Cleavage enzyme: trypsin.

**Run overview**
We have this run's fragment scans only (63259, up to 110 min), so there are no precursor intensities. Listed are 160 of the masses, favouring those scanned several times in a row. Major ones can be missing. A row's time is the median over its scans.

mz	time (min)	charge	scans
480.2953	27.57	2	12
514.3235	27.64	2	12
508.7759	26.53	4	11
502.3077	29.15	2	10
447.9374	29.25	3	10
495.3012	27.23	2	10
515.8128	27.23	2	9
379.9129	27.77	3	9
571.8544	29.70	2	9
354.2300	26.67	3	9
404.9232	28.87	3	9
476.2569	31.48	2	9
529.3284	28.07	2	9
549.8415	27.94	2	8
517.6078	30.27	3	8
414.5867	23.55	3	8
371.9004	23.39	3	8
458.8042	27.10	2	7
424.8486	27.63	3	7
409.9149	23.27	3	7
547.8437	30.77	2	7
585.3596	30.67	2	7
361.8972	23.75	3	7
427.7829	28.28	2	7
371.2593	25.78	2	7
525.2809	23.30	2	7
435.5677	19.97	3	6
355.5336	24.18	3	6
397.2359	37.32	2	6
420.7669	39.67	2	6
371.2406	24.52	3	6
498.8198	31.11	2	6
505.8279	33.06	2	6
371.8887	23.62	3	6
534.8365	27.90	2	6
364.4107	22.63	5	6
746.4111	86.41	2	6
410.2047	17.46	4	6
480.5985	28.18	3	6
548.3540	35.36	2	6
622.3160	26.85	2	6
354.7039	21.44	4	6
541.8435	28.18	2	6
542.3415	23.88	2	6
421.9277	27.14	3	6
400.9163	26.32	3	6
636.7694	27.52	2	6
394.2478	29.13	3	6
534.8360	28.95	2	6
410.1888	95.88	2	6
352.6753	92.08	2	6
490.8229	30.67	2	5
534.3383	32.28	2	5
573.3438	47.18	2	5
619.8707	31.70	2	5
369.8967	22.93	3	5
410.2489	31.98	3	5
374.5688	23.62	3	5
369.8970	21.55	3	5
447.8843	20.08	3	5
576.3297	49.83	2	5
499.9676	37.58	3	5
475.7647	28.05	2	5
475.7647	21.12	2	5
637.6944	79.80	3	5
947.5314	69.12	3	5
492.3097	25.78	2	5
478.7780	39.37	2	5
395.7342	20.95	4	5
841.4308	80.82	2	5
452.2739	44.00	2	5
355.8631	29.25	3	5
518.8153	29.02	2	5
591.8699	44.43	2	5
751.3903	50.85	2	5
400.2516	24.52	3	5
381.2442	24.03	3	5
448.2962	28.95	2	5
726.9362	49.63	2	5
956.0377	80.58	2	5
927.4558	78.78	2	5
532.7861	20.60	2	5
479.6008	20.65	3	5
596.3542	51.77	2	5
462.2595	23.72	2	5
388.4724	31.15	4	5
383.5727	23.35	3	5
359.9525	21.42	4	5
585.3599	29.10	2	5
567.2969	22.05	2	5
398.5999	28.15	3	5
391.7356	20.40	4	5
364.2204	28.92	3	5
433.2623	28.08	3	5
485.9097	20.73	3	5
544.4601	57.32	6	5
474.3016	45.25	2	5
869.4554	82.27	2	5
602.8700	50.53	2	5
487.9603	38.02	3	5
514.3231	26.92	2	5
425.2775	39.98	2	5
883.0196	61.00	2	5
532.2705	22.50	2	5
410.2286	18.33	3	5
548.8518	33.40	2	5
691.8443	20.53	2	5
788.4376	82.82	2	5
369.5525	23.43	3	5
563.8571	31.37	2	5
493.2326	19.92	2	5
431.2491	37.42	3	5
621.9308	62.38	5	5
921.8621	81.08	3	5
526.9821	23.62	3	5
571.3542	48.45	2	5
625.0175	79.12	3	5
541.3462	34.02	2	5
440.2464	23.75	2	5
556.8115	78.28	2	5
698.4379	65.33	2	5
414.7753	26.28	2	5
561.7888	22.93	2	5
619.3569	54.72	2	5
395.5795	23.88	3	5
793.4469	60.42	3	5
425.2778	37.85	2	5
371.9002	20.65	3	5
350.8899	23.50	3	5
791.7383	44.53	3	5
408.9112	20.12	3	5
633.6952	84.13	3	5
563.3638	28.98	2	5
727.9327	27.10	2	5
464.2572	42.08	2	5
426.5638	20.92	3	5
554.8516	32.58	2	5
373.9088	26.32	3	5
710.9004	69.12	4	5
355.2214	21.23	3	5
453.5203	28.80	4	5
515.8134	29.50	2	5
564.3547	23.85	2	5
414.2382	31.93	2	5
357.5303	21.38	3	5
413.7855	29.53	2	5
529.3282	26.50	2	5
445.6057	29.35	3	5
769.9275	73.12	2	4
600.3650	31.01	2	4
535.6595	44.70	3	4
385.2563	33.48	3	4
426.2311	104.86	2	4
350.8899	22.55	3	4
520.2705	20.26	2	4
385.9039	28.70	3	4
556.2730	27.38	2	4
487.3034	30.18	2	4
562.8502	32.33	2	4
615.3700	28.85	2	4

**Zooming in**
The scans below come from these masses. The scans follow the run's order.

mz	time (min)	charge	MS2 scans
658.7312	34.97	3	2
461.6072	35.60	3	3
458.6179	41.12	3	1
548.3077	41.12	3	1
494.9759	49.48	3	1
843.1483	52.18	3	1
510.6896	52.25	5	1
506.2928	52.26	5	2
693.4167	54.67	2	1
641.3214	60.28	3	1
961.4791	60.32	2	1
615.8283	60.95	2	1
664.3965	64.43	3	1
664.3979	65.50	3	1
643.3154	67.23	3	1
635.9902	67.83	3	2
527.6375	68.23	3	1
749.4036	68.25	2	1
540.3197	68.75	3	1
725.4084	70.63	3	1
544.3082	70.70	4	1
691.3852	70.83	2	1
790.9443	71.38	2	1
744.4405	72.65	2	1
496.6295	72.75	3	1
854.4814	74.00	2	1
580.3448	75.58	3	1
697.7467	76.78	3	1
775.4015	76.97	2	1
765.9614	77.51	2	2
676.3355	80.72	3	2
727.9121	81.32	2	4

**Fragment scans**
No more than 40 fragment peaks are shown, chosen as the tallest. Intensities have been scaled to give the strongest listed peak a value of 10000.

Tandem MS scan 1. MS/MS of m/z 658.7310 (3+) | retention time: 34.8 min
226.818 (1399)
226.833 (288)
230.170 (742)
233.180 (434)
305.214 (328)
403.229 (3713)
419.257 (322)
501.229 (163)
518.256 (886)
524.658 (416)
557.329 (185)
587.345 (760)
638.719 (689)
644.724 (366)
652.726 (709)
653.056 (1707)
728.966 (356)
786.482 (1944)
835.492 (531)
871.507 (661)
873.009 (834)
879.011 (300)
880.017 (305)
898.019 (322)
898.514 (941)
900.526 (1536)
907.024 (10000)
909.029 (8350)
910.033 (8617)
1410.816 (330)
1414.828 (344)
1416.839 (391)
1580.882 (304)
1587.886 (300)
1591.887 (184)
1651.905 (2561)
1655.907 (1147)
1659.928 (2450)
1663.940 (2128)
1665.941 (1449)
Sequences that fit: {"(+304.21)-GTK(+304.21)K(+304.21)EDVER": "90%"}
Labelled peaks: 403.229: y3 | 518.256: y4 | 728.966: b5^2 | 786.482: b6^2 | 501.229: y4-NH3 | 652.726: p-H2O^3 | 653.056: p-NH3^3 | 305.214: intact tag

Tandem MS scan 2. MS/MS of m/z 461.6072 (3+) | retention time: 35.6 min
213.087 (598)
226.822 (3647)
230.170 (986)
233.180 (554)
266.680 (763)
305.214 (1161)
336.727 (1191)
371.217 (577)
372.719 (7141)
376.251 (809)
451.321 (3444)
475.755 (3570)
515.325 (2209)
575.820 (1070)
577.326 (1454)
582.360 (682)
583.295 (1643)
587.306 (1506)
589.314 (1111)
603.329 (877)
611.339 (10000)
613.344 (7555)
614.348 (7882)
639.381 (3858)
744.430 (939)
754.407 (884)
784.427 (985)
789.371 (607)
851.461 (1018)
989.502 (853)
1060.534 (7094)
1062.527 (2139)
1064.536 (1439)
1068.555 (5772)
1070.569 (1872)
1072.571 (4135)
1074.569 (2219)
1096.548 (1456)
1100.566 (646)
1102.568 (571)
Sequences that fit: {"(+304.21)-ARPDGMK(+304.21)": "99%"}
Labelled peaks: 451.321: y1 | 582.360: y2 | 639.381: y3 | 754.407: y4 | 851.461: y5 | 376.251: b1 | 266.680: b2^2 | 744.430: b4 | 372.719: b4^2 | 515.325: b2-NH3 | 784.427: b5-NH3 | 305.214: intact tag

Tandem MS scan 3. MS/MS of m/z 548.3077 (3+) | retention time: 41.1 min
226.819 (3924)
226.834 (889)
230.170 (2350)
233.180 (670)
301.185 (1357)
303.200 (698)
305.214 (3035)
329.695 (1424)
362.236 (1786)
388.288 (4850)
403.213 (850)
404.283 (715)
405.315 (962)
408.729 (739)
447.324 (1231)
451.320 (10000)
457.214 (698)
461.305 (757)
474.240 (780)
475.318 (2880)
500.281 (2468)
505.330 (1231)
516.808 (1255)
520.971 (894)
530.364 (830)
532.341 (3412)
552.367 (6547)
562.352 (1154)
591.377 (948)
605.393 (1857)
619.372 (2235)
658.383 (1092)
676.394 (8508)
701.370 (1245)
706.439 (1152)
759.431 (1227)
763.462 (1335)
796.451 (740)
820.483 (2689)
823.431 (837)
Sequences that fit: {"(+304.21)-GIGSGM(+15.99)GGT(-18.01)ATK(+304.21)": "60%", "(+304.21)-GIGSGM(+15.99)GGTAT(-18.01)K(+304.21)": "5%"}
Localization is not certain.
Labelled peaks for the first candidate: 451.320: y1 | 552.367: y2 | 706.439: y4 | 763.462: y5 | 820.483: y6 | 362.236: b1 | 475.318: b2 | 532.341: b3 | 619.372: b4 | 676.394: b5 | 823.431: b6 | 605.393: y3-H2O | 303.200: y3-H2O^2 | 658.383: b5-H2O | 759.431: b6-CH4SO | 447.324: a2 | 591.377: a4 | 305.214: intact tag

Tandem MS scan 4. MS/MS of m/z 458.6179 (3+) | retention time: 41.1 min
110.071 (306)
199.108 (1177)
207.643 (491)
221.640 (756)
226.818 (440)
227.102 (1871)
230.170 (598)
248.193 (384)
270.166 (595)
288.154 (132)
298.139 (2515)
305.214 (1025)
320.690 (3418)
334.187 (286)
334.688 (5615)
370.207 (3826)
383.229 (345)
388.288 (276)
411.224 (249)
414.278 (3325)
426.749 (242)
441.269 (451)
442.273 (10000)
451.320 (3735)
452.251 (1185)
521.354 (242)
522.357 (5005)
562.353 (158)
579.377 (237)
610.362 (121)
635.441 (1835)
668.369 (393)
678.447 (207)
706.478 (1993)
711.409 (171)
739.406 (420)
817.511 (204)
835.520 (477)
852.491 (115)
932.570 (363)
Sequences that fit: {"(+304.21)-HPEALAK(+304.21)": "99%"}
Labelled peaks: 451.320: y1 | 522.357: y2 | 635.441: y3 | 706.478: y4 | 835.520: y5 | 932.570: y6 | 442.273: b1 | 221.640: b1^2 | 270.166: b2^2 | 668.369: b3 | 334.688: b3^2 | 739.406: b4 | 370.207: b4^2 | 852.491: b5 | 426.749: b5^2 | 817.511: y5-H2O | 414.278: a1 | 711.409: a4 | 199.108: internal-PE-CO | 227.102: internal-PE | 298.139: internal-PEA | 411.224: internal-PEAL | 110.071: imm H | 305.214: intact tag

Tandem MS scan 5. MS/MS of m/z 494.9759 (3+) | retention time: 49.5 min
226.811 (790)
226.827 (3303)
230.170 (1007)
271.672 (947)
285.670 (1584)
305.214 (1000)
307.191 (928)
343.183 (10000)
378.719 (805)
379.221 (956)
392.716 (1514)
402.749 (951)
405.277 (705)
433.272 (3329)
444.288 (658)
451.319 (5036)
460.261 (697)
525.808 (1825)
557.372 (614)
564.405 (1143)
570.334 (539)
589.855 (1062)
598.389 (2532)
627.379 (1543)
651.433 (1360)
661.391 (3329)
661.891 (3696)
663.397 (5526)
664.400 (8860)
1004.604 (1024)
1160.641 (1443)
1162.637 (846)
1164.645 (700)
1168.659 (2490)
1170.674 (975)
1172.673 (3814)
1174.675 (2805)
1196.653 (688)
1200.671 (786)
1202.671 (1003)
Sequences that fit: {"K(+304.21)VSGQDLK(+304.21)": "50%", "(+304.21)-KVSGQDLK(+304.21)": "15%", "(+304.21)-RLEESLK(+304.21)": "10%"}
Labelled peaks for the first candidate: 451.319: y1 | 564.405: y2 | 525.808: y7^2 | 402.749: b5^2 | 460.261: b6^2 | 305.214: intact tag

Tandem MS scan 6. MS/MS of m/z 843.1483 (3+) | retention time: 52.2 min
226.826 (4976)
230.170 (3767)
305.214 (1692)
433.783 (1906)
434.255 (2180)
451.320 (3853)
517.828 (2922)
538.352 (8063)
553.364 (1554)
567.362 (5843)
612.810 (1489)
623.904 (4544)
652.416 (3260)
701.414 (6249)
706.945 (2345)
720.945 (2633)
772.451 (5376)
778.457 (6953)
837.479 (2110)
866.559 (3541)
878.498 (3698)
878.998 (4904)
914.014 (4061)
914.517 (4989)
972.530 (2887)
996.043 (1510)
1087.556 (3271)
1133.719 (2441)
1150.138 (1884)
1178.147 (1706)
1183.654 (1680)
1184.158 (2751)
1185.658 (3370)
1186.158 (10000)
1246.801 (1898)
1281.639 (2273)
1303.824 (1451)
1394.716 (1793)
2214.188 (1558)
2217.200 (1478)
Sequences that fit: {"(+304.21)-EK(+304.21)PAVLGHDEAAYSK(+304.21)": "99%"}
Labelled peaks: 451.320: y1 | 538.352: y2 | 701.414: y3 | 772.451: y4 | 972.530: y6 | 1087.556: y7 | 612.810: y8^2 | 1281.639: y9 | 1394.716: y10 | 434.255: b1 | 866.559: b2 | 433.783: b2^2 | 517.828: b4^2 | 1133.719: b5 | 567.362: b5^2 | 1246.801: b6 | 623.904: b6^2 | 1303.824: b7 | 652.416: b7^2 | 720.945: b8^2 | 778.457: b9^2 | 878.498: b11^2 | 914.014: b12^2 | 837.479: p-NH3^3 | 305.214: intact tag | 878.998: b11^2 isotope | 914.517: b12^2 isotope

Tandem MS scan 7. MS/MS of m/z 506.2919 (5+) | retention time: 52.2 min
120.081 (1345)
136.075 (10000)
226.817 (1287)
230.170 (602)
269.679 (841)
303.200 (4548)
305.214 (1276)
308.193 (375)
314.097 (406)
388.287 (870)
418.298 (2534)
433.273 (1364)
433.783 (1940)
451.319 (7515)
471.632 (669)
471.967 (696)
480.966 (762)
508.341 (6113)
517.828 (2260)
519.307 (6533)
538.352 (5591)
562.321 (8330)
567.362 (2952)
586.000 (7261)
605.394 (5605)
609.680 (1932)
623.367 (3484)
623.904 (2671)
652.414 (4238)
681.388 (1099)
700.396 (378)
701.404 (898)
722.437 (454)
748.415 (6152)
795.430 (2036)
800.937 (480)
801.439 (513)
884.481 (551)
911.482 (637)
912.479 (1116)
Same neutral mass as scan 6, in a different charge state and at about the same time. The peaks in common include scan 6's b2^2, b4^2, b5^2, b6^2, b7^2, y1 and y2.
Sequences that fit: {"(+304.21)-EK(+304.21)PAVLGHDEAAYSK(+304.21)": "99%"}
Labelled peaks: 451.319: y1 | 538.352: y2 | 269.679: y2^2 | 433.783: b2^2 | 517.828: b4^2 | 567.362: b5^2 | 623.904: b6^2 | 652.414: b7^2 | 480.966: b8^3 | 519.307: b9^3 | 562.321: b10^3 | 586.000: b11^3 | 609.680: b12^3 | 136.075: imm Y | 305.214: intact tag

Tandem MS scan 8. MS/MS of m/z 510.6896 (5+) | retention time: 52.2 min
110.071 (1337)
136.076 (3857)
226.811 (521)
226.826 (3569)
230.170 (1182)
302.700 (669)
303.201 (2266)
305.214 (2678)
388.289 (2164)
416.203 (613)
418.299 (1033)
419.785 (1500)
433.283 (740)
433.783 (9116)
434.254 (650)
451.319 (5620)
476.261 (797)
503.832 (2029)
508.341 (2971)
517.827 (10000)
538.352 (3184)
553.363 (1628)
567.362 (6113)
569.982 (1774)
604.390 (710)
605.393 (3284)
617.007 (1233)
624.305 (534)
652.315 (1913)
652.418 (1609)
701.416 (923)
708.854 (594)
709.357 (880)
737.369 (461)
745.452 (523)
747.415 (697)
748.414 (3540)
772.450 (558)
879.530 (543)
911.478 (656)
Against scan 7, this peptide measures about 21.99 Da heavier. Recurring here: scan 7's b2^2, b4^2, b5^2, b7^2, y1 and y2. Shifted by that mass, divided by the ion's charge: scan 7's b12^3 to 617.007.
Sequences that fit: {"(+304.21)-EK(+304.21)PAVLGHDEAAYSK(+304.21) with a sodium ion in place of a proton (+21.982 Da) (unlocalised)": "90%"}
Labelled peaks: 451.319: y1 | 538.352: y2 | 701.416: y3 | 772.450: y4 | 416.203: y8^3 | 652.315: y9^2 | 708.854: y10^2 | 434.254: b1 | 433.783: b2^2 | 517.827: b4^2 | 567.362: b5^2 | 652.418: b7^2 | 617.007: b12^3 | 110.071: imm H | 136.076: imm Y | 305.214: intact tag | 709.357: y10^2 isotope

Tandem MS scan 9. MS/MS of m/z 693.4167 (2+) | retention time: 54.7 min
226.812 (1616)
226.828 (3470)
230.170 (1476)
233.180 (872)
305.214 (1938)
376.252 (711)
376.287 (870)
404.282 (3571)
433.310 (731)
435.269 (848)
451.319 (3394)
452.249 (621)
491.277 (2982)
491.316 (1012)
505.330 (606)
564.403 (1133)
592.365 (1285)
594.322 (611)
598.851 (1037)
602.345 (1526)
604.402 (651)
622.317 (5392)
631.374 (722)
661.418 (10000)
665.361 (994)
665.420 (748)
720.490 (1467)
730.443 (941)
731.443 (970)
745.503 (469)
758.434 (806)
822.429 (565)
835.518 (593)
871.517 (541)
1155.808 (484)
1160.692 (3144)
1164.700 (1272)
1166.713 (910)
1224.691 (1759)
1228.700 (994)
Sequences that fit: {"(+304.21)-M(+15.99)VDGVIK(+304.21)": "90%"}
Labelled peaks: 451.319: y1 | 564.403: y2 | 720.490: y4 | 835.518: y5 | 452.249: b1 | 822.429: b5 | 433.310: y1-H2O | 602.345: b3-CH4SO | 758.434: b5-CH4SO | 871.517: b6-CH4SO | 661.418: p-CH4SO^2 | 305.214: intact tag

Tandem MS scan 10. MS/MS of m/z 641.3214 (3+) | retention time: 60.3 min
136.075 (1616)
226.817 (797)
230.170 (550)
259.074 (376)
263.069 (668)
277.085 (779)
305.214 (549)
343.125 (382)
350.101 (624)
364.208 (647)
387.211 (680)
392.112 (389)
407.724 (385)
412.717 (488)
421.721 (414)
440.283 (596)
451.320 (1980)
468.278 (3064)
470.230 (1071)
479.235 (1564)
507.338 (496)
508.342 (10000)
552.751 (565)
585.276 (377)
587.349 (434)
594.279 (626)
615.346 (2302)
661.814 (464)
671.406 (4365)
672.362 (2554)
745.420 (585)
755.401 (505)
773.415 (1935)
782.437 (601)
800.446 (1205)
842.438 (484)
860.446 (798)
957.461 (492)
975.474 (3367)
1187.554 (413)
Sequences that fit: {"(+304.21)-YFGTSDM(+15.99)EYGK(+304.21)": "99%"}
Labelled peaks: 451.320: y1 | 508.342: y2 | 671.406: y3 | 800.446: y4 | 468.278: b1 | 615.346: b2 | 672.362: b3 | 773.415: b4 | 860.446: b5 | 975.474: b6 | 782.437: y4-H2O | 755.401: b4-H2O | 842.438: b5-H2O | 957.461: b6-H2O | 1187.554: b8-CH4SO | 440.283: a1 | 587.349: a2 | 745.420: a4 | 259.074: internal-M(+15.99)E-H2O | 263.069: internal-DM(+15.99) | 277.085: internal-M(+15.99)E | 350.101: internal-SDM(+15.99) | 392.112: internal-DM(+15.99)E | 136.075: imm Y | 305.214: intact tag

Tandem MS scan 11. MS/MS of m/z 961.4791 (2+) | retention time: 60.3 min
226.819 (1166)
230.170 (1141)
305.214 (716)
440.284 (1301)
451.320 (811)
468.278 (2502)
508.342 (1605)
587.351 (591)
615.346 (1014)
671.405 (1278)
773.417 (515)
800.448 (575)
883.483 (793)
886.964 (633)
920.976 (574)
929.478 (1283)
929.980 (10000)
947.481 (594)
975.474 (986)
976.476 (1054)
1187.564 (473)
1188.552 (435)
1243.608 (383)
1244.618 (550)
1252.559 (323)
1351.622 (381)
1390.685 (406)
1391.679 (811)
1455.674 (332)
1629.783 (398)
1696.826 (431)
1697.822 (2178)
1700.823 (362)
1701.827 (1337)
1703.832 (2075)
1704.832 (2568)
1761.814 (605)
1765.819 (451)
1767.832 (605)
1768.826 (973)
The same neutral mass as scan 10, at another charge and at about the same time. Recurring here: that scan's b1, b2, b4, b6, y1, y2, y3 and y4.
Sequences that fit: {"(+304.21)-YFGTSDM(+15.99)EYGK(+304.21)": "99%"}
Labelled peaks: 451.320: y1 | 508.342: y2 | 671.405: y3 | 800.448: y4 | 947.481: y5 | 468.278: b1 | 615.346: b2 | 773.417: b4 | 975.474: b6 | 883.483: y5-CH4SO | 929.478: y5-H2O | 1243.608: y9-CH4SO | 1390.685: y10-CH4SO | 440.284: a1 | 587.351: a2 | 305.214: intact tag | 976.476: b6 isotope | 1244.618: y9-CH4SO isotope

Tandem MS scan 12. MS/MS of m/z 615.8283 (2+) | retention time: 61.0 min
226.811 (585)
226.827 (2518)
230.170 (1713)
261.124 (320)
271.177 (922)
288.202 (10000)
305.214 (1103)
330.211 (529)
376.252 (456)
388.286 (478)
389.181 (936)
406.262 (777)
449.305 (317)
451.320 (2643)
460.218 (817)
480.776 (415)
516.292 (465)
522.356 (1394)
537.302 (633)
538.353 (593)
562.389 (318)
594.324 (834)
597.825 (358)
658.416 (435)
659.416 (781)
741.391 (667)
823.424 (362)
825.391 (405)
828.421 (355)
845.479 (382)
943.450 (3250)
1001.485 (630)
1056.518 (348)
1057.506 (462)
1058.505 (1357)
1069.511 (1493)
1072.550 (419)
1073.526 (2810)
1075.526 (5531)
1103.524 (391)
Sequences that fit: {"(+304.21)-TMGFSDLR": "99%"}
Labelled peaks: 288.202: y2 | 825.391: y7 | 406.262: b1 | 537.302: b2 | 594.324: b3 | 741.391: b4 | 828.421: b5 | 943.450: b6 | 271.177: y2-NH3 | 305.214: intact tag

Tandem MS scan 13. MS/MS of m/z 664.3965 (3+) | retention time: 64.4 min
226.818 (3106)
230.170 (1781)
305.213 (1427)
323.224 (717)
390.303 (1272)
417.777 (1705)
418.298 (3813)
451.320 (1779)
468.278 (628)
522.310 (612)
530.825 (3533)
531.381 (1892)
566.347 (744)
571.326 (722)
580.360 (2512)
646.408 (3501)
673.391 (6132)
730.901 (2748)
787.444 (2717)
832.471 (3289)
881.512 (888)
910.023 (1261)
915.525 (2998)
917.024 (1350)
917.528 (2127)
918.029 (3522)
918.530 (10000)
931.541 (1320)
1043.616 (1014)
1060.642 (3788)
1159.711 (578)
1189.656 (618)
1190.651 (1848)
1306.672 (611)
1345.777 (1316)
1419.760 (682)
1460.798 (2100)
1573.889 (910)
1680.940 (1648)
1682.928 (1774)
Sequences that fit: {"(+304.21)-IIN(+0.98)GEVPEGLK(+304.21)GR": "99%"}
Labelled peaks: 417.777: y5^2 | 1060.642: y7 | 530.825: y7^2 | 1159.711: y8 | 580.360: y8^2 | 1345.777: y10 | 673.391: y10^2 | 1460.798: y11 | 730.901: y11^2 | 1573.889: y12 | 787.444: y12^2 | 418.298: b1 | 531.381: b2 | 646.408: b3 | 832.471: b5 | 931.541: b6 | 1043.616: y7-NH3 | 522.310: y7-NH3^2 | 390.303: a1 | 305.213: intact tag

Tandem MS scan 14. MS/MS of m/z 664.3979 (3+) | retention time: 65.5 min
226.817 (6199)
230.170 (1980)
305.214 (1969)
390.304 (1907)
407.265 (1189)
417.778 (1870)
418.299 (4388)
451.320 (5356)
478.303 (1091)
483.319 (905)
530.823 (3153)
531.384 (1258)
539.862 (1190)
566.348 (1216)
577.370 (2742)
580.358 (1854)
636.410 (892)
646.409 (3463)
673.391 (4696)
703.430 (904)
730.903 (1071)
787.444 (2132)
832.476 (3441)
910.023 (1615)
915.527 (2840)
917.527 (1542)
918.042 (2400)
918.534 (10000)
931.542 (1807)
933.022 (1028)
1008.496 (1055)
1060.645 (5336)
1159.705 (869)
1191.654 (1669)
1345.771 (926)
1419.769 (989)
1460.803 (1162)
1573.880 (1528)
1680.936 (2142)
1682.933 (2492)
The same precursor as scan 13. Shared peaks include that scan's y8, y8^2, y10, y10^2, y11, y11^2, y12 and y12^2.
Sequences that fit: {"(+304.21)-IIN(+0.98)GEVPEGLK(+304.21)GR": "99%"}
Labelled peaks: 417.778: y5^2 | 1060.645: y7 | 530.823: y7^2 | 1159.705: y8 | 580.358: y8^2 | 1345.771: y10 | 673.391: y10^2 | 1460.803: y11 | 730.903: y11^2 | 1573.880: y12 | 787.444: y12^2 | 418.299: b1 | 531.384: b2 | 646.409: b3 | 703.430: b4 | 832.476: b5 | 931.542: b6 | 390.304: a1 | 305.214: intact tag

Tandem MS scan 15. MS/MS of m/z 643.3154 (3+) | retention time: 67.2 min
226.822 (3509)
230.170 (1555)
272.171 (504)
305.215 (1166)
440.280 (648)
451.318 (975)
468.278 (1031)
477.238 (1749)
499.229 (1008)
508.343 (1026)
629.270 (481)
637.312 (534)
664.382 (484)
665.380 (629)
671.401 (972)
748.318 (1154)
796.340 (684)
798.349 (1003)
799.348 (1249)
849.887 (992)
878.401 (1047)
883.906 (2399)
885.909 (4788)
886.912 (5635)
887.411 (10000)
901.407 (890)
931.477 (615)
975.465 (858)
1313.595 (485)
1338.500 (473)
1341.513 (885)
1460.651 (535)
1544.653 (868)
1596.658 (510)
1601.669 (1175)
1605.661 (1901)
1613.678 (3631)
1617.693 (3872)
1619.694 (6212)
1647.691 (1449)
Sequences that fit: {"(+304.21)-YFGTSDMEYGK(+304.21), carrying a sodium ion in place of a proton (+21.982 Da) at an undetermined site": "40%"}
Labelled peaks: 451.318: y1 | 508.343: y2 | 671.401: y3 | 477.238: y5^2 | 1313.595: y9 | 1460.651: y10 | 468.278: b1 | 975.465: b6 | 440.280: a1 | 637.312: p-H2O^3 | 305.215: intact tag

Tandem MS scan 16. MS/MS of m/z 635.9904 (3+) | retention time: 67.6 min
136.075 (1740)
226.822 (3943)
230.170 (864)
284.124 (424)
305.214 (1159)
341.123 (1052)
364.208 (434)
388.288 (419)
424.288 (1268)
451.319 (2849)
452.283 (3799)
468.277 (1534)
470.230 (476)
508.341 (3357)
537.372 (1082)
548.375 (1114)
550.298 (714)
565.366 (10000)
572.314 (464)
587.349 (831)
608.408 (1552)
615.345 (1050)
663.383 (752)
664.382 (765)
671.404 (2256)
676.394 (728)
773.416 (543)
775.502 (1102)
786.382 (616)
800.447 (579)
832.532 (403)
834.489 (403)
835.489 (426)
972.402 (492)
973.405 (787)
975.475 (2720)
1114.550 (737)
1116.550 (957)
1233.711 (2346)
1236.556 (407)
Compared with scan 10, the neutral mass is about 15.99 Da lighter. The peaks in common include that scan's b1, b2, b4, b6, y1, y2, y3 and y4.
Sequences that fit: {"(+304.21)-YFGTSDMEYGK(+304.21)": "99%"}
Labelled peaks: 451.319: y1 | 508.341: y2 | 671.404: y3 | 800.447: y4 | 468.277: b1 | 615.345: b2 | 773.416: b4 | 975.475: b6 | 587.349: a2 | 136.075: imm Y | 305.214: intact tag

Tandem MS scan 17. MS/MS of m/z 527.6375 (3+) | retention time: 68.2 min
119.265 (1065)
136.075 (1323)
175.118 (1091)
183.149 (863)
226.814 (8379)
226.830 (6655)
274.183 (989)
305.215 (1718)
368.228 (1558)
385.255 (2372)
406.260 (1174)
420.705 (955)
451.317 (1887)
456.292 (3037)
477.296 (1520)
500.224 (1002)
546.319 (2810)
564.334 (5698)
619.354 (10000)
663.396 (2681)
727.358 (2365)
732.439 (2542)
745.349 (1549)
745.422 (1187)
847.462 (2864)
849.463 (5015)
Sequences that fit: {"(+304.21)-TASVADIYAPIR": "99%"}
Labelled peaks: 175.118: y1 | 385.255: y3 | 456.292: y4 | 619.354: y5 | 732.439: y6 | 847.462: y7 | 406.260: b1 | 477.296: b2 | 564.334: b3 | 663.396: b4 | 849.463: b6 | 368.228: y3-NH3 | 546.319: b3-H2O | 136.075: imm Y | 305.215: intact tag

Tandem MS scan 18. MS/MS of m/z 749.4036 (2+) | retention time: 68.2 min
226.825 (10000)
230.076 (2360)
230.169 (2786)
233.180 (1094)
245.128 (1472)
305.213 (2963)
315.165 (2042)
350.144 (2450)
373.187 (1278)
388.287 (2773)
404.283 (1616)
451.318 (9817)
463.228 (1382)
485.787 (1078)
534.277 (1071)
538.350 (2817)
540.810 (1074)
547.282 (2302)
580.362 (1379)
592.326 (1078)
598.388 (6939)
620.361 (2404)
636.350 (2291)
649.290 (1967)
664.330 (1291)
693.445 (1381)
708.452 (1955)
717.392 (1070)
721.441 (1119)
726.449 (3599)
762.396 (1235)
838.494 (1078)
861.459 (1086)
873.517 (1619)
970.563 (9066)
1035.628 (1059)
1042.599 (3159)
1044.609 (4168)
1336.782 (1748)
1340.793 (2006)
Sequences that fit: {"GGDLGQPFQFK(+304.21)": "99%"}
Labelled peaks: 451.318: y1 | 598.388: y2 | 726.449: y3 | 873.517: y4 | 970.563: y5 | 485.787: y5^2 | 230.076: b3 | 373.187: internal-QPF | 305.213: intact tag

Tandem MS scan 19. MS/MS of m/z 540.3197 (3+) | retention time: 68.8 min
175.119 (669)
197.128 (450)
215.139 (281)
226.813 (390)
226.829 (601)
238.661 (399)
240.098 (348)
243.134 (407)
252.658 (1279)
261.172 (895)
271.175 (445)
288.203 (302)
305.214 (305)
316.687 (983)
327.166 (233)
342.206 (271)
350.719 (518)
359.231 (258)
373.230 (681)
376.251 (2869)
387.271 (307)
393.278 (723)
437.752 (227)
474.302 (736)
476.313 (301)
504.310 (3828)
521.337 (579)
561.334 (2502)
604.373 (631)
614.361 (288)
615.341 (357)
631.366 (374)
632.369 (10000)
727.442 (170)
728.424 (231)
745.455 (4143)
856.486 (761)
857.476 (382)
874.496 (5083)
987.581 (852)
Sequences that fit: {"(+304.21)-AQQIELASSVIR": "99%"}
Labelled peaks: 175.119: y1 | 288.203: y2 | 387.271: y3 | 474.302: y4 | 561.334: y5 | 316.687: y6^2 | 373.230: y7^2 | 437.752: y8^2 | 376.251: b1 | 504.310: b2 | 632.369: b3 | 745.455: b4 | 874.496: b5 | 987.581: b6 | 271.175: y2-NH3 | 614.361: b3-H2O | 615.341: b3-NH3 | 727.442: b4-H2O | 728.424: b4-NH3 | 856.486: b5-H2O | 857.476: b5-NH3 | 476.313: a2 | 604.373: a3 | 215.139: internal-IE-CO | 243.134: internal-IE | 305.214: intact tag

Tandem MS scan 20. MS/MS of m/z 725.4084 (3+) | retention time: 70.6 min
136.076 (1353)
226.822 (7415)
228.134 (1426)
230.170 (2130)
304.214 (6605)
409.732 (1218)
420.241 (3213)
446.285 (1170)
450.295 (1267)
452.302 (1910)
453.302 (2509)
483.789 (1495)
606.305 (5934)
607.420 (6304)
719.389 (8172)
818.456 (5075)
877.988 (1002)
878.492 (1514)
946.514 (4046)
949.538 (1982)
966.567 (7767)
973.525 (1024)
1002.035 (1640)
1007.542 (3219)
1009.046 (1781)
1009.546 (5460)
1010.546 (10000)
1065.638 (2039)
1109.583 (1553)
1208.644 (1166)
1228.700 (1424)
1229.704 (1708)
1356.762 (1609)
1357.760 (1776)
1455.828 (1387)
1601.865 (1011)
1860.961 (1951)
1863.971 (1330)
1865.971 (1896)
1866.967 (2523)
Sequences that fit: {"(+304.21)-DGEIVQYVPFDK(+304.21)R": "99%"}
Labelled peaks: 607.420: y2 | 304.214: y2^2 | 966.567: y5 | 483.789: y5^2 | 1065.638: y6 | 1228.700: y7 | 1356.762: y8 | 1455.828: y9 | 877.988: y12^2 | 420.241: b1 | 606.305: b3 | 719.389: b4 | 818.456: b5 | 946.514: b6 | 1109.583: b7 | 1208.644: b8 | 949.538: y5-NH3 | 228.134: internal-VQ | 136.076: imm Y | 878.492: y12^2 isotope | 1229.704: y7 isotope | 1357.760: y8 isotope

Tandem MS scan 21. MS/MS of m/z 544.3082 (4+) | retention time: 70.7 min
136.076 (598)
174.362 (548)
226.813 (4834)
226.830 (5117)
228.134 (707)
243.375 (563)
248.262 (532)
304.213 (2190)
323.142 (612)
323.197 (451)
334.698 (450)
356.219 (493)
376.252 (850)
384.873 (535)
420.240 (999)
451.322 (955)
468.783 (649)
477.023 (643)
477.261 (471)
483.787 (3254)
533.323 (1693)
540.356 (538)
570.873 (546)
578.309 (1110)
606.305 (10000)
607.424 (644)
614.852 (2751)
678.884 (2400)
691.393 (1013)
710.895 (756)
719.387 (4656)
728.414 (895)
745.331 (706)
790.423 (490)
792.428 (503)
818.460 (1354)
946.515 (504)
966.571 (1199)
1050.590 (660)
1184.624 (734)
The same neutral mass as scan 20, in a different charge state and at about the same time. The peaks in common include that scan's b3, b4, b5, b6, y2, y2^2, y5 and y5^2.
Sequences that fit: {"(+304.21)-DGEIVQYVPFDK(+304.21)R": "99%"}
Labelled peaks: 607.424: y2 | 304.213: y2^2 | 966.571: y5 | 483.787: y5^2 | 533.323: y6^2 | 614.852: y7^2 | 678.884: y8^2 | 728.414: y9^2 | 420.240: b1 | 477.261: b2 | 606.305: b3 | 719.387: b4 | 818.460: b5 | 946.515: b6 | 578.309: a3 | 691.393: a4 | 228.134: internal-VQ | 136.076: imm Y

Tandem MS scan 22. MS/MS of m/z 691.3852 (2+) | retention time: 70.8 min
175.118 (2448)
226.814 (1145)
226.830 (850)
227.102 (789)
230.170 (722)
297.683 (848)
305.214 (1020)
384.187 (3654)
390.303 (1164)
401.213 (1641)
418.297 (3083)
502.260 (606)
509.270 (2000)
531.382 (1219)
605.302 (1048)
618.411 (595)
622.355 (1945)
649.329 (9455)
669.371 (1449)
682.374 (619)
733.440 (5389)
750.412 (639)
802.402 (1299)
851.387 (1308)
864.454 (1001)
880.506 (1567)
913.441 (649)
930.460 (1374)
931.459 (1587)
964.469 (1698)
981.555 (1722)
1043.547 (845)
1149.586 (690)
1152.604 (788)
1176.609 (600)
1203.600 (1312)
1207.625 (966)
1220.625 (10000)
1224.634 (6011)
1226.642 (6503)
Sequences that fit: {"(+304.21)-LISDFTPER": "99%"}
Labelled peaks: 175.118: y1 | 401.213: y3 | 502.260: y4 | 649.329: y5 | 851.387: y7 | 964.469: y8 | 418.297: b1 | 531.382: b2 | 618.411: b3 | 733.440: b4 | 880.506: b5 | 981.555: b6 | 384.187: y3-NH3 | 390.303: a1 | 682.374: p-H2O^2 | 227.102: internal-PE | 305.214: intact tag
Another precursor seems to contribute: (+304.21)-M(+15.99)GLQNYLQAQIREEG [z=3] - 509.270: b2 | 622.355: b3 | 750.412: b4 | 802.402: y7 | 864.454: b5 | 930.460: y8 | 1043.547: y9

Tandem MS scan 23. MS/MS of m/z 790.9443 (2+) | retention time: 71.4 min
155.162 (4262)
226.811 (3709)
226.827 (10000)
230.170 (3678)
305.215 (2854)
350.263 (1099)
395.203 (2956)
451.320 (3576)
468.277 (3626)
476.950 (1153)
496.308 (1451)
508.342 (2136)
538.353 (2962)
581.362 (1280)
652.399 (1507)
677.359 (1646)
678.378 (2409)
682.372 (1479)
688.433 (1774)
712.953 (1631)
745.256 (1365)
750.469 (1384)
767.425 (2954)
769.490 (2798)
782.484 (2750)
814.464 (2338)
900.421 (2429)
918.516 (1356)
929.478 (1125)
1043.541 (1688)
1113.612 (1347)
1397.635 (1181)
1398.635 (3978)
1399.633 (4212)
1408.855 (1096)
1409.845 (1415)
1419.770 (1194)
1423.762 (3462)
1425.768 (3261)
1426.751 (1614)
Sequences that fit: {"(+304.21)-YLADFESK(+304.21)": "99%"}
Labelled peaks: 451.320: y1 | 538.353: y2 | 814.464: y4 | 1113.612: y7 | 468.277: b1 | 581.362: b2 | 652.399: b3 | 767.425: b4 | 1043.541: b6 | 305.215: intact tag

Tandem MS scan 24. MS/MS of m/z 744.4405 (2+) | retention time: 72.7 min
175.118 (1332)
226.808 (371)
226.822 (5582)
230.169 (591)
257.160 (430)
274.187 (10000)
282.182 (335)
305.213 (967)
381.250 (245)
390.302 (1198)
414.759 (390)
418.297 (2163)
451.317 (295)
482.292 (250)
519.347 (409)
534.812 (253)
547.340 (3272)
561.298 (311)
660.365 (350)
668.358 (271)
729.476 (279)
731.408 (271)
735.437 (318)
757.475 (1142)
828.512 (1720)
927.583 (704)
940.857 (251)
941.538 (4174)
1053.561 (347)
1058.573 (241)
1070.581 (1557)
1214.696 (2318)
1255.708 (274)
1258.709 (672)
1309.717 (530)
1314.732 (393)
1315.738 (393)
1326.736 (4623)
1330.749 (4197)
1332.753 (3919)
Sequences that fit: {"(+304.21)-LEPLAVTADVR": "99%"}
Labelled peaks: 175.118: y1 | 274.187: y2 | 561.298: y5 | 660.365: y6 | 731.408: y7 | 941.538: y9 | 1070.581: y10 | 418.297: b1 | 547.340: b2 | 757.475: b4 | 828.512: b5 | 927.583: b6 | 1214.696: b9 | 257.160: y2-NH3 | 1053.561: y10-NH3 | 390.302: a1 | 519.347: a2 | 729.476: a4 | 735.437: p-H2O^2 | 282.182: internal-PLA | 381.250: internal-PLAV | 482.292: internal-PLAVT | 305.213: intact tag

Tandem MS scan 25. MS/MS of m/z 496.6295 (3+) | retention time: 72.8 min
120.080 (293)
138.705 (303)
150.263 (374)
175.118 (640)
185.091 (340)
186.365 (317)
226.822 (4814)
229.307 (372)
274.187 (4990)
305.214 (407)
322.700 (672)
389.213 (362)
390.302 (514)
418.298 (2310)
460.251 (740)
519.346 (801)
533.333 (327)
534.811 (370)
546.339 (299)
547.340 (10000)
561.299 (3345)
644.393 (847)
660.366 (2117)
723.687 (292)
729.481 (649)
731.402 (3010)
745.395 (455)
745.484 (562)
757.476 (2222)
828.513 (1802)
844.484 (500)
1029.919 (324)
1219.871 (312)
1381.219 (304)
Same neutral mass as scan 24, at another charge and at about the same time. Recurring here: scan 24's b2, b4, b5, y1, y2, y5, y6 and y7.
Sequences that fit: {"(+304.21)-LEPLAVTADVR": "99%"}
Labelled peaks: 175.118: y1 | 274.187: y2 | 389.213: y3 | 460.251: y4 | 561.299: y5 | 660.366: y6 | 731.402: y7 | 844.484: y8 | 418.298: b1 | 547.340: b2 | 644.393: b3 | 757.476: b4 | 828.513: b5 | 390.302: a1 | 519.346: a2 | 729.481: a4 | 305.214: intact tag

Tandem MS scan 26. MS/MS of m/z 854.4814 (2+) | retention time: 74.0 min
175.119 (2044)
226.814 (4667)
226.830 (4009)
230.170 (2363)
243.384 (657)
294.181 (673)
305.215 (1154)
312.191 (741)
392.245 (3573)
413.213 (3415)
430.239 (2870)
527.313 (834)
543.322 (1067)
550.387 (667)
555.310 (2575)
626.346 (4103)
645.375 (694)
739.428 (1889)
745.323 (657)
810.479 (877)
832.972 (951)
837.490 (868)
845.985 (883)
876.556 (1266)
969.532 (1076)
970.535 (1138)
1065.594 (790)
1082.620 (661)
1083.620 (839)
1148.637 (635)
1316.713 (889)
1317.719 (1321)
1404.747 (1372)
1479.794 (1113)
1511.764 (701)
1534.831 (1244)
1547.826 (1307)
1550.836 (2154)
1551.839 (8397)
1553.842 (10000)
Sequences that fit: {"(+304.21)-SYAIDPITLPSAR": "99%"}
Labelled peaks: 175.119: y1 | 430.239: y4 | 543.322: y5 | 969.532: y9 | 1082.620: y10 | 1316.713: y12 | 392.245: b1 | 555.310: b2 | 626.346: b3 | 739.428: b4 | 413.213: y4-NH3 | 1065.594: y10-NH3 | 527.313: a2 | 294.181: internal-PIT-H2O | 312.191: internal-PIT | 305.215: intact tag | 970.535: y9 isotope | 1083.620: y10 isotope | 1317.719: y12 isotope

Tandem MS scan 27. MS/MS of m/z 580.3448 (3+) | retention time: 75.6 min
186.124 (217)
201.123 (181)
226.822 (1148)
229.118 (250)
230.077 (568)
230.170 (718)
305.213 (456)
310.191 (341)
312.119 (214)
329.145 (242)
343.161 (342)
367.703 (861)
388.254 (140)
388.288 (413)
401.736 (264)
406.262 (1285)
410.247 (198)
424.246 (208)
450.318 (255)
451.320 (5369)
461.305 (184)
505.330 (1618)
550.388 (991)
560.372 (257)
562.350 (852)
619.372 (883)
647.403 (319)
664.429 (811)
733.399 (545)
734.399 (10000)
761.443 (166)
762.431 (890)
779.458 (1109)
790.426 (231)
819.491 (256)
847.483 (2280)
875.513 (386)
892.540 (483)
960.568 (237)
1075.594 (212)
Sequences that fit: {"(+304.21)-TVNDILDNVK(+304.21)": "99%"}
Labelled peaks: 451.320: y1 | 550.388: y2 | 664.429: y3 | 779.458: y4 | 892.540: y5 | 406.262: b1 | 505.330: b2 | 619.372: b3 | 734.399: b4 | 847.483: b5 | 960.568: b6 | 1075.594: b7 | 647.403: y3-NH3 | 761.443: y4-H2O | 762.431: y4-NH3 | 875.513: y5-NH3 | 819.491: a5 | 201.123: internal-DI-CO | 229.118: internal-DI | 230.077: internal-ND | 329.145: internal-VND | 343.161: internal-NDI | 305.213: intact tag

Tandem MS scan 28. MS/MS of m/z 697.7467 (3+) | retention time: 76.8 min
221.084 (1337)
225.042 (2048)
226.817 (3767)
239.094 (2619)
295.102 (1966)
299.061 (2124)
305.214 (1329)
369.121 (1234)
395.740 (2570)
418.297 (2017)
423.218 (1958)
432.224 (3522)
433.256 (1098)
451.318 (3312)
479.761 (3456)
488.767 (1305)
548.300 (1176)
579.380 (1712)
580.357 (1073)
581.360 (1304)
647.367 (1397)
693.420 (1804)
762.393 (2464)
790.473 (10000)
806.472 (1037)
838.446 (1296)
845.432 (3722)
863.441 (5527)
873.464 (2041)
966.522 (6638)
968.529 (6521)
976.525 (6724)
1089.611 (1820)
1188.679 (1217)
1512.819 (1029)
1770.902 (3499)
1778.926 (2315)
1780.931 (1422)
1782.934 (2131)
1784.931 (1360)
Sequences that fit: {"(+304.21)-ENVDTLIVIPNQK(+304.21)": "99%"}
Labelled peaks: 451.318: y1 | 579.380: y2 | 693.420: y3 | 790.473: y4 | 395.740: y4^2 | 548.300: b2 | 647.367: b3 | 762.393: b4 | 863.441: b5 | 976.525: b6 | 1089.611: b7 | 1188.679: b8 | 845.432: b5-H2O | 305.214: intact tag

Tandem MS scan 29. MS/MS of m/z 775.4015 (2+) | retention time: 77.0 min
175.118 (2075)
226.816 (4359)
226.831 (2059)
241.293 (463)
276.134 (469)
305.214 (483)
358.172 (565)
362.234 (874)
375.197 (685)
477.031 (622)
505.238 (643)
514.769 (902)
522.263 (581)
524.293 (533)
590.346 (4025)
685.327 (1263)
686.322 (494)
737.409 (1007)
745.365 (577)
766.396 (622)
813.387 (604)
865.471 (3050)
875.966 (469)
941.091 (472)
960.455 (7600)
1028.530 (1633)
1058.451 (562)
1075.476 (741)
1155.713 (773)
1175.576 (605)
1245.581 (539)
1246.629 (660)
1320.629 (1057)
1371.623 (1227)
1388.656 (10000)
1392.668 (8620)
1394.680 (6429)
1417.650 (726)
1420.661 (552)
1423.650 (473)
Sequences that fit: {"(+304.21)-GIDFQYFAER": "99%"}
Labelled peaks: 175.118: y1 | 375.197: y3 | 522.263: y4 | 685.327: y5 | 813.387: y6 | 960.455: y7 | 1075.476: y8 | 362.234: b1 | 590.346: b3 | 737.409: b4 | 865.471: b5 | 1028.530: b6 | 1246.629: b8 | 358.172: y3-NH3 | 505.238: y4-NH3 | 1058.451: y8-NH3 | 766.396: p-H2O^2 | 305.214: intact tag

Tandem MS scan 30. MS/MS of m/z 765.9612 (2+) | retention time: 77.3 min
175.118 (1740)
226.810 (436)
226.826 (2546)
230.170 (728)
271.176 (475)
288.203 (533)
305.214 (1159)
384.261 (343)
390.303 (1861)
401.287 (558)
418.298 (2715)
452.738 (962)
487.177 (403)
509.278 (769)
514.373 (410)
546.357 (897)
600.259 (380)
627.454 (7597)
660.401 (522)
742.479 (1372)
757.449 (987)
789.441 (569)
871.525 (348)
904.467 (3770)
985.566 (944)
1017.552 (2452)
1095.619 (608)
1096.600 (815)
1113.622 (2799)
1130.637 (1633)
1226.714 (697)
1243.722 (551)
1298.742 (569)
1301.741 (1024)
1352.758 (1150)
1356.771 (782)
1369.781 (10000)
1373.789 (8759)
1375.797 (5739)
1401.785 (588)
Sequences that fit: {"(+304.21)-IQNEDLIILR": "99%"}
Labelled peaks: 175.118: y1 | 288.203: y2 | 401.287: y3 | 514.373: y4 | 627.454: y5 | 742.479: y6 | 871.525: y7 | 985.566: y8 | 1113.622: y9 | 418.298: b1 | 546.357: b2 | 660.401: b3 | 789.441: b4 | 904.467: b5 | 1017.552: b6 | 1130.637: b7 | 1243.722: b8 | 271.176: y2-NH3 | 384.261: y3-NH3 | 1095.619: y9-H2O | 1096.600: y9-NH3 | 390.303: a1 | 757.449: p-NH3^2 | 487.177: internal-QNED | 305.214: intact tag

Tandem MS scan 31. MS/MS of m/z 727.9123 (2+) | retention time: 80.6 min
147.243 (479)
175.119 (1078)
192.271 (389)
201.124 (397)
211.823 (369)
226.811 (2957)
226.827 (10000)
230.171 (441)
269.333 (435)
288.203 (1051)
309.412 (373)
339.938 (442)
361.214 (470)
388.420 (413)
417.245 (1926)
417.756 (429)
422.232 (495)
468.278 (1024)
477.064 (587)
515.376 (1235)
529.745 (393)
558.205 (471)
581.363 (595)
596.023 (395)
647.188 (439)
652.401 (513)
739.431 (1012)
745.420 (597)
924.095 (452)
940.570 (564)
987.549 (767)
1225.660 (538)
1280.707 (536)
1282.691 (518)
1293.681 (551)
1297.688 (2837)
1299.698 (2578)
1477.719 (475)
Sequences that fit: {"(+304.21)-YIASLADELR": "99%"}
Labelled peaks: 175.119: y1 | 288.203: y2 | 417.245: y3 | 987.549: y9 | 468.278: b1 | 581.363: b2 | 652.401: b3 | 739.431: b4 | 1280.707: b9

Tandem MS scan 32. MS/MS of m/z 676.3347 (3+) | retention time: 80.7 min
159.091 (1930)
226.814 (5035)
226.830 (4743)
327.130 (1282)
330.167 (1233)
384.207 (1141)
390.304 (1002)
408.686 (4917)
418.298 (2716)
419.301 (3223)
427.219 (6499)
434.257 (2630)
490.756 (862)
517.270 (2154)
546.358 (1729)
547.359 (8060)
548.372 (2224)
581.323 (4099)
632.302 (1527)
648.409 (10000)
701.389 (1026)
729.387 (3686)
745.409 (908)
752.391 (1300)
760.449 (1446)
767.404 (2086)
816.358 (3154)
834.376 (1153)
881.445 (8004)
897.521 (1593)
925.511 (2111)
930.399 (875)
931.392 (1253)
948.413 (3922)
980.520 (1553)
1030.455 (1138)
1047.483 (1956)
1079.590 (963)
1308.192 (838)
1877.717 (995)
Sequences that fit: {"(+304.21)-EFWNVVNW(+15.99)DEAAAR": "90%"}
Labelled peaks: 517.270: y5 | 632.302: y6 | 834.376: y7 | 948.413: y8 | 1047.483: y9 | 434.257: b1 | 581.323: b2 | 767.404: b3 | 881.445: b4 | 980.520: b5 | 1079.590: b6 | 816.358: y7-H2O | 408.686: y7-H2O^2 | 930.399: y8-H2O | 931.392: y8-NH3 | 1030.455: y9-NH3 | 159.091: imm W

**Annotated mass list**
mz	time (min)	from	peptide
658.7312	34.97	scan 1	(+304.21)-GTK(+304.21)K(+304.21)EDVER
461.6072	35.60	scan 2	(+304.21)-ARPDGMK(+304.21)
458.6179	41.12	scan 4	(+304.21)-HPEALAK(+304.21)
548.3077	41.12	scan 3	(+304.21)-GIGSGM(+15.99)GGT(-18.01)ATK(+304.21) (uncertain)
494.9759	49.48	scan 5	K(+304.21)VSGQDLK(+304.21) (only a guess)
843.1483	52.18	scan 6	(+304.21)-EK(+304.21)PAVLGHDEAAYSK(+304.21)
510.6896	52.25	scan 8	(+304.21)-EK(+304.21)PAVLGHDEAAYSK(+304.21) with a sodium ion in place of a proton (+21.982 Da); the site is not settled
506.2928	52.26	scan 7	(+304.21)-EK(+304.21)PAVLGHDEAAYSK(+304.21)
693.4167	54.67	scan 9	(+304.21)-M(+15.99)VDGVIK(+304.21)
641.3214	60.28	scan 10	(+304.21)-YFGTSDM(+15.99)EYGK(+304.21)
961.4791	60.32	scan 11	(+304.21)-YFGTSDM(+15.99)EYGK(+304.21)
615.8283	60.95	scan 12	(+304.21)-TMGFSDLR
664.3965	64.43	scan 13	(+304.21)-IIN(+0.98)GEVPEGLK(+304.21)GR
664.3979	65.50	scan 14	(+304.21)-IIN(+0.98)GEVPEGLK(+304.21)GR
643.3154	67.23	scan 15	(+304.21)-YFGTSDMEYGK(+304.21) + a sodium ion in place of a proton (+21.982 Da) (site open) (only a guess)
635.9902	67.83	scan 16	(+304.21)-YFGTSDMEYGK(+304.21)
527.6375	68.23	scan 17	(+304.21)-TASVADIYAPIR
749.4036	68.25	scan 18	GGDLGQPFQFK(+304.21)
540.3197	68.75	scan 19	(+304.21)-AQQIELASSVIR
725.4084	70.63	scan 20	(+304.21)-DGEIVQYVPFDK(+304.21)R
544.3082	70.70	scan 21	(+304.21)-DGEIVQYVPFDK(+304.21)R
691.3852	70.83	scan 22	(+304.21)-LISDFTPER
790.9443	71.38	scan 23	(+304.21)-YLADFESK(+304.21)
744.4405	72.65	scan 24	(+304.21)-LEPLAVTADVR
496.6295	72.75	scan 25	(+304.21)-LEPLAVTADVR
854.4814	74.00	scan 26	(+304.21)-SYAIDPITLPSAR
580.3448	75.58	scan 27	(+304.21)-TVNDILDNVK(+304.21)
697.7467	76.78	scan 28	(+304.21)-ENVDTLIVIPNQK(+304.21)
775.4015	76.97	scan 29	(+304.21)-GIDFQYFAER
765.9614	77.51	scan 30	(+304.21)-IQNEDLIILR
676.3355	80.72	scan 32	(+304.21)-EFWNVVNW(+15.99)DEAAAR
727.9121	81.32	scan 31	(+304.21)-YIASLADELR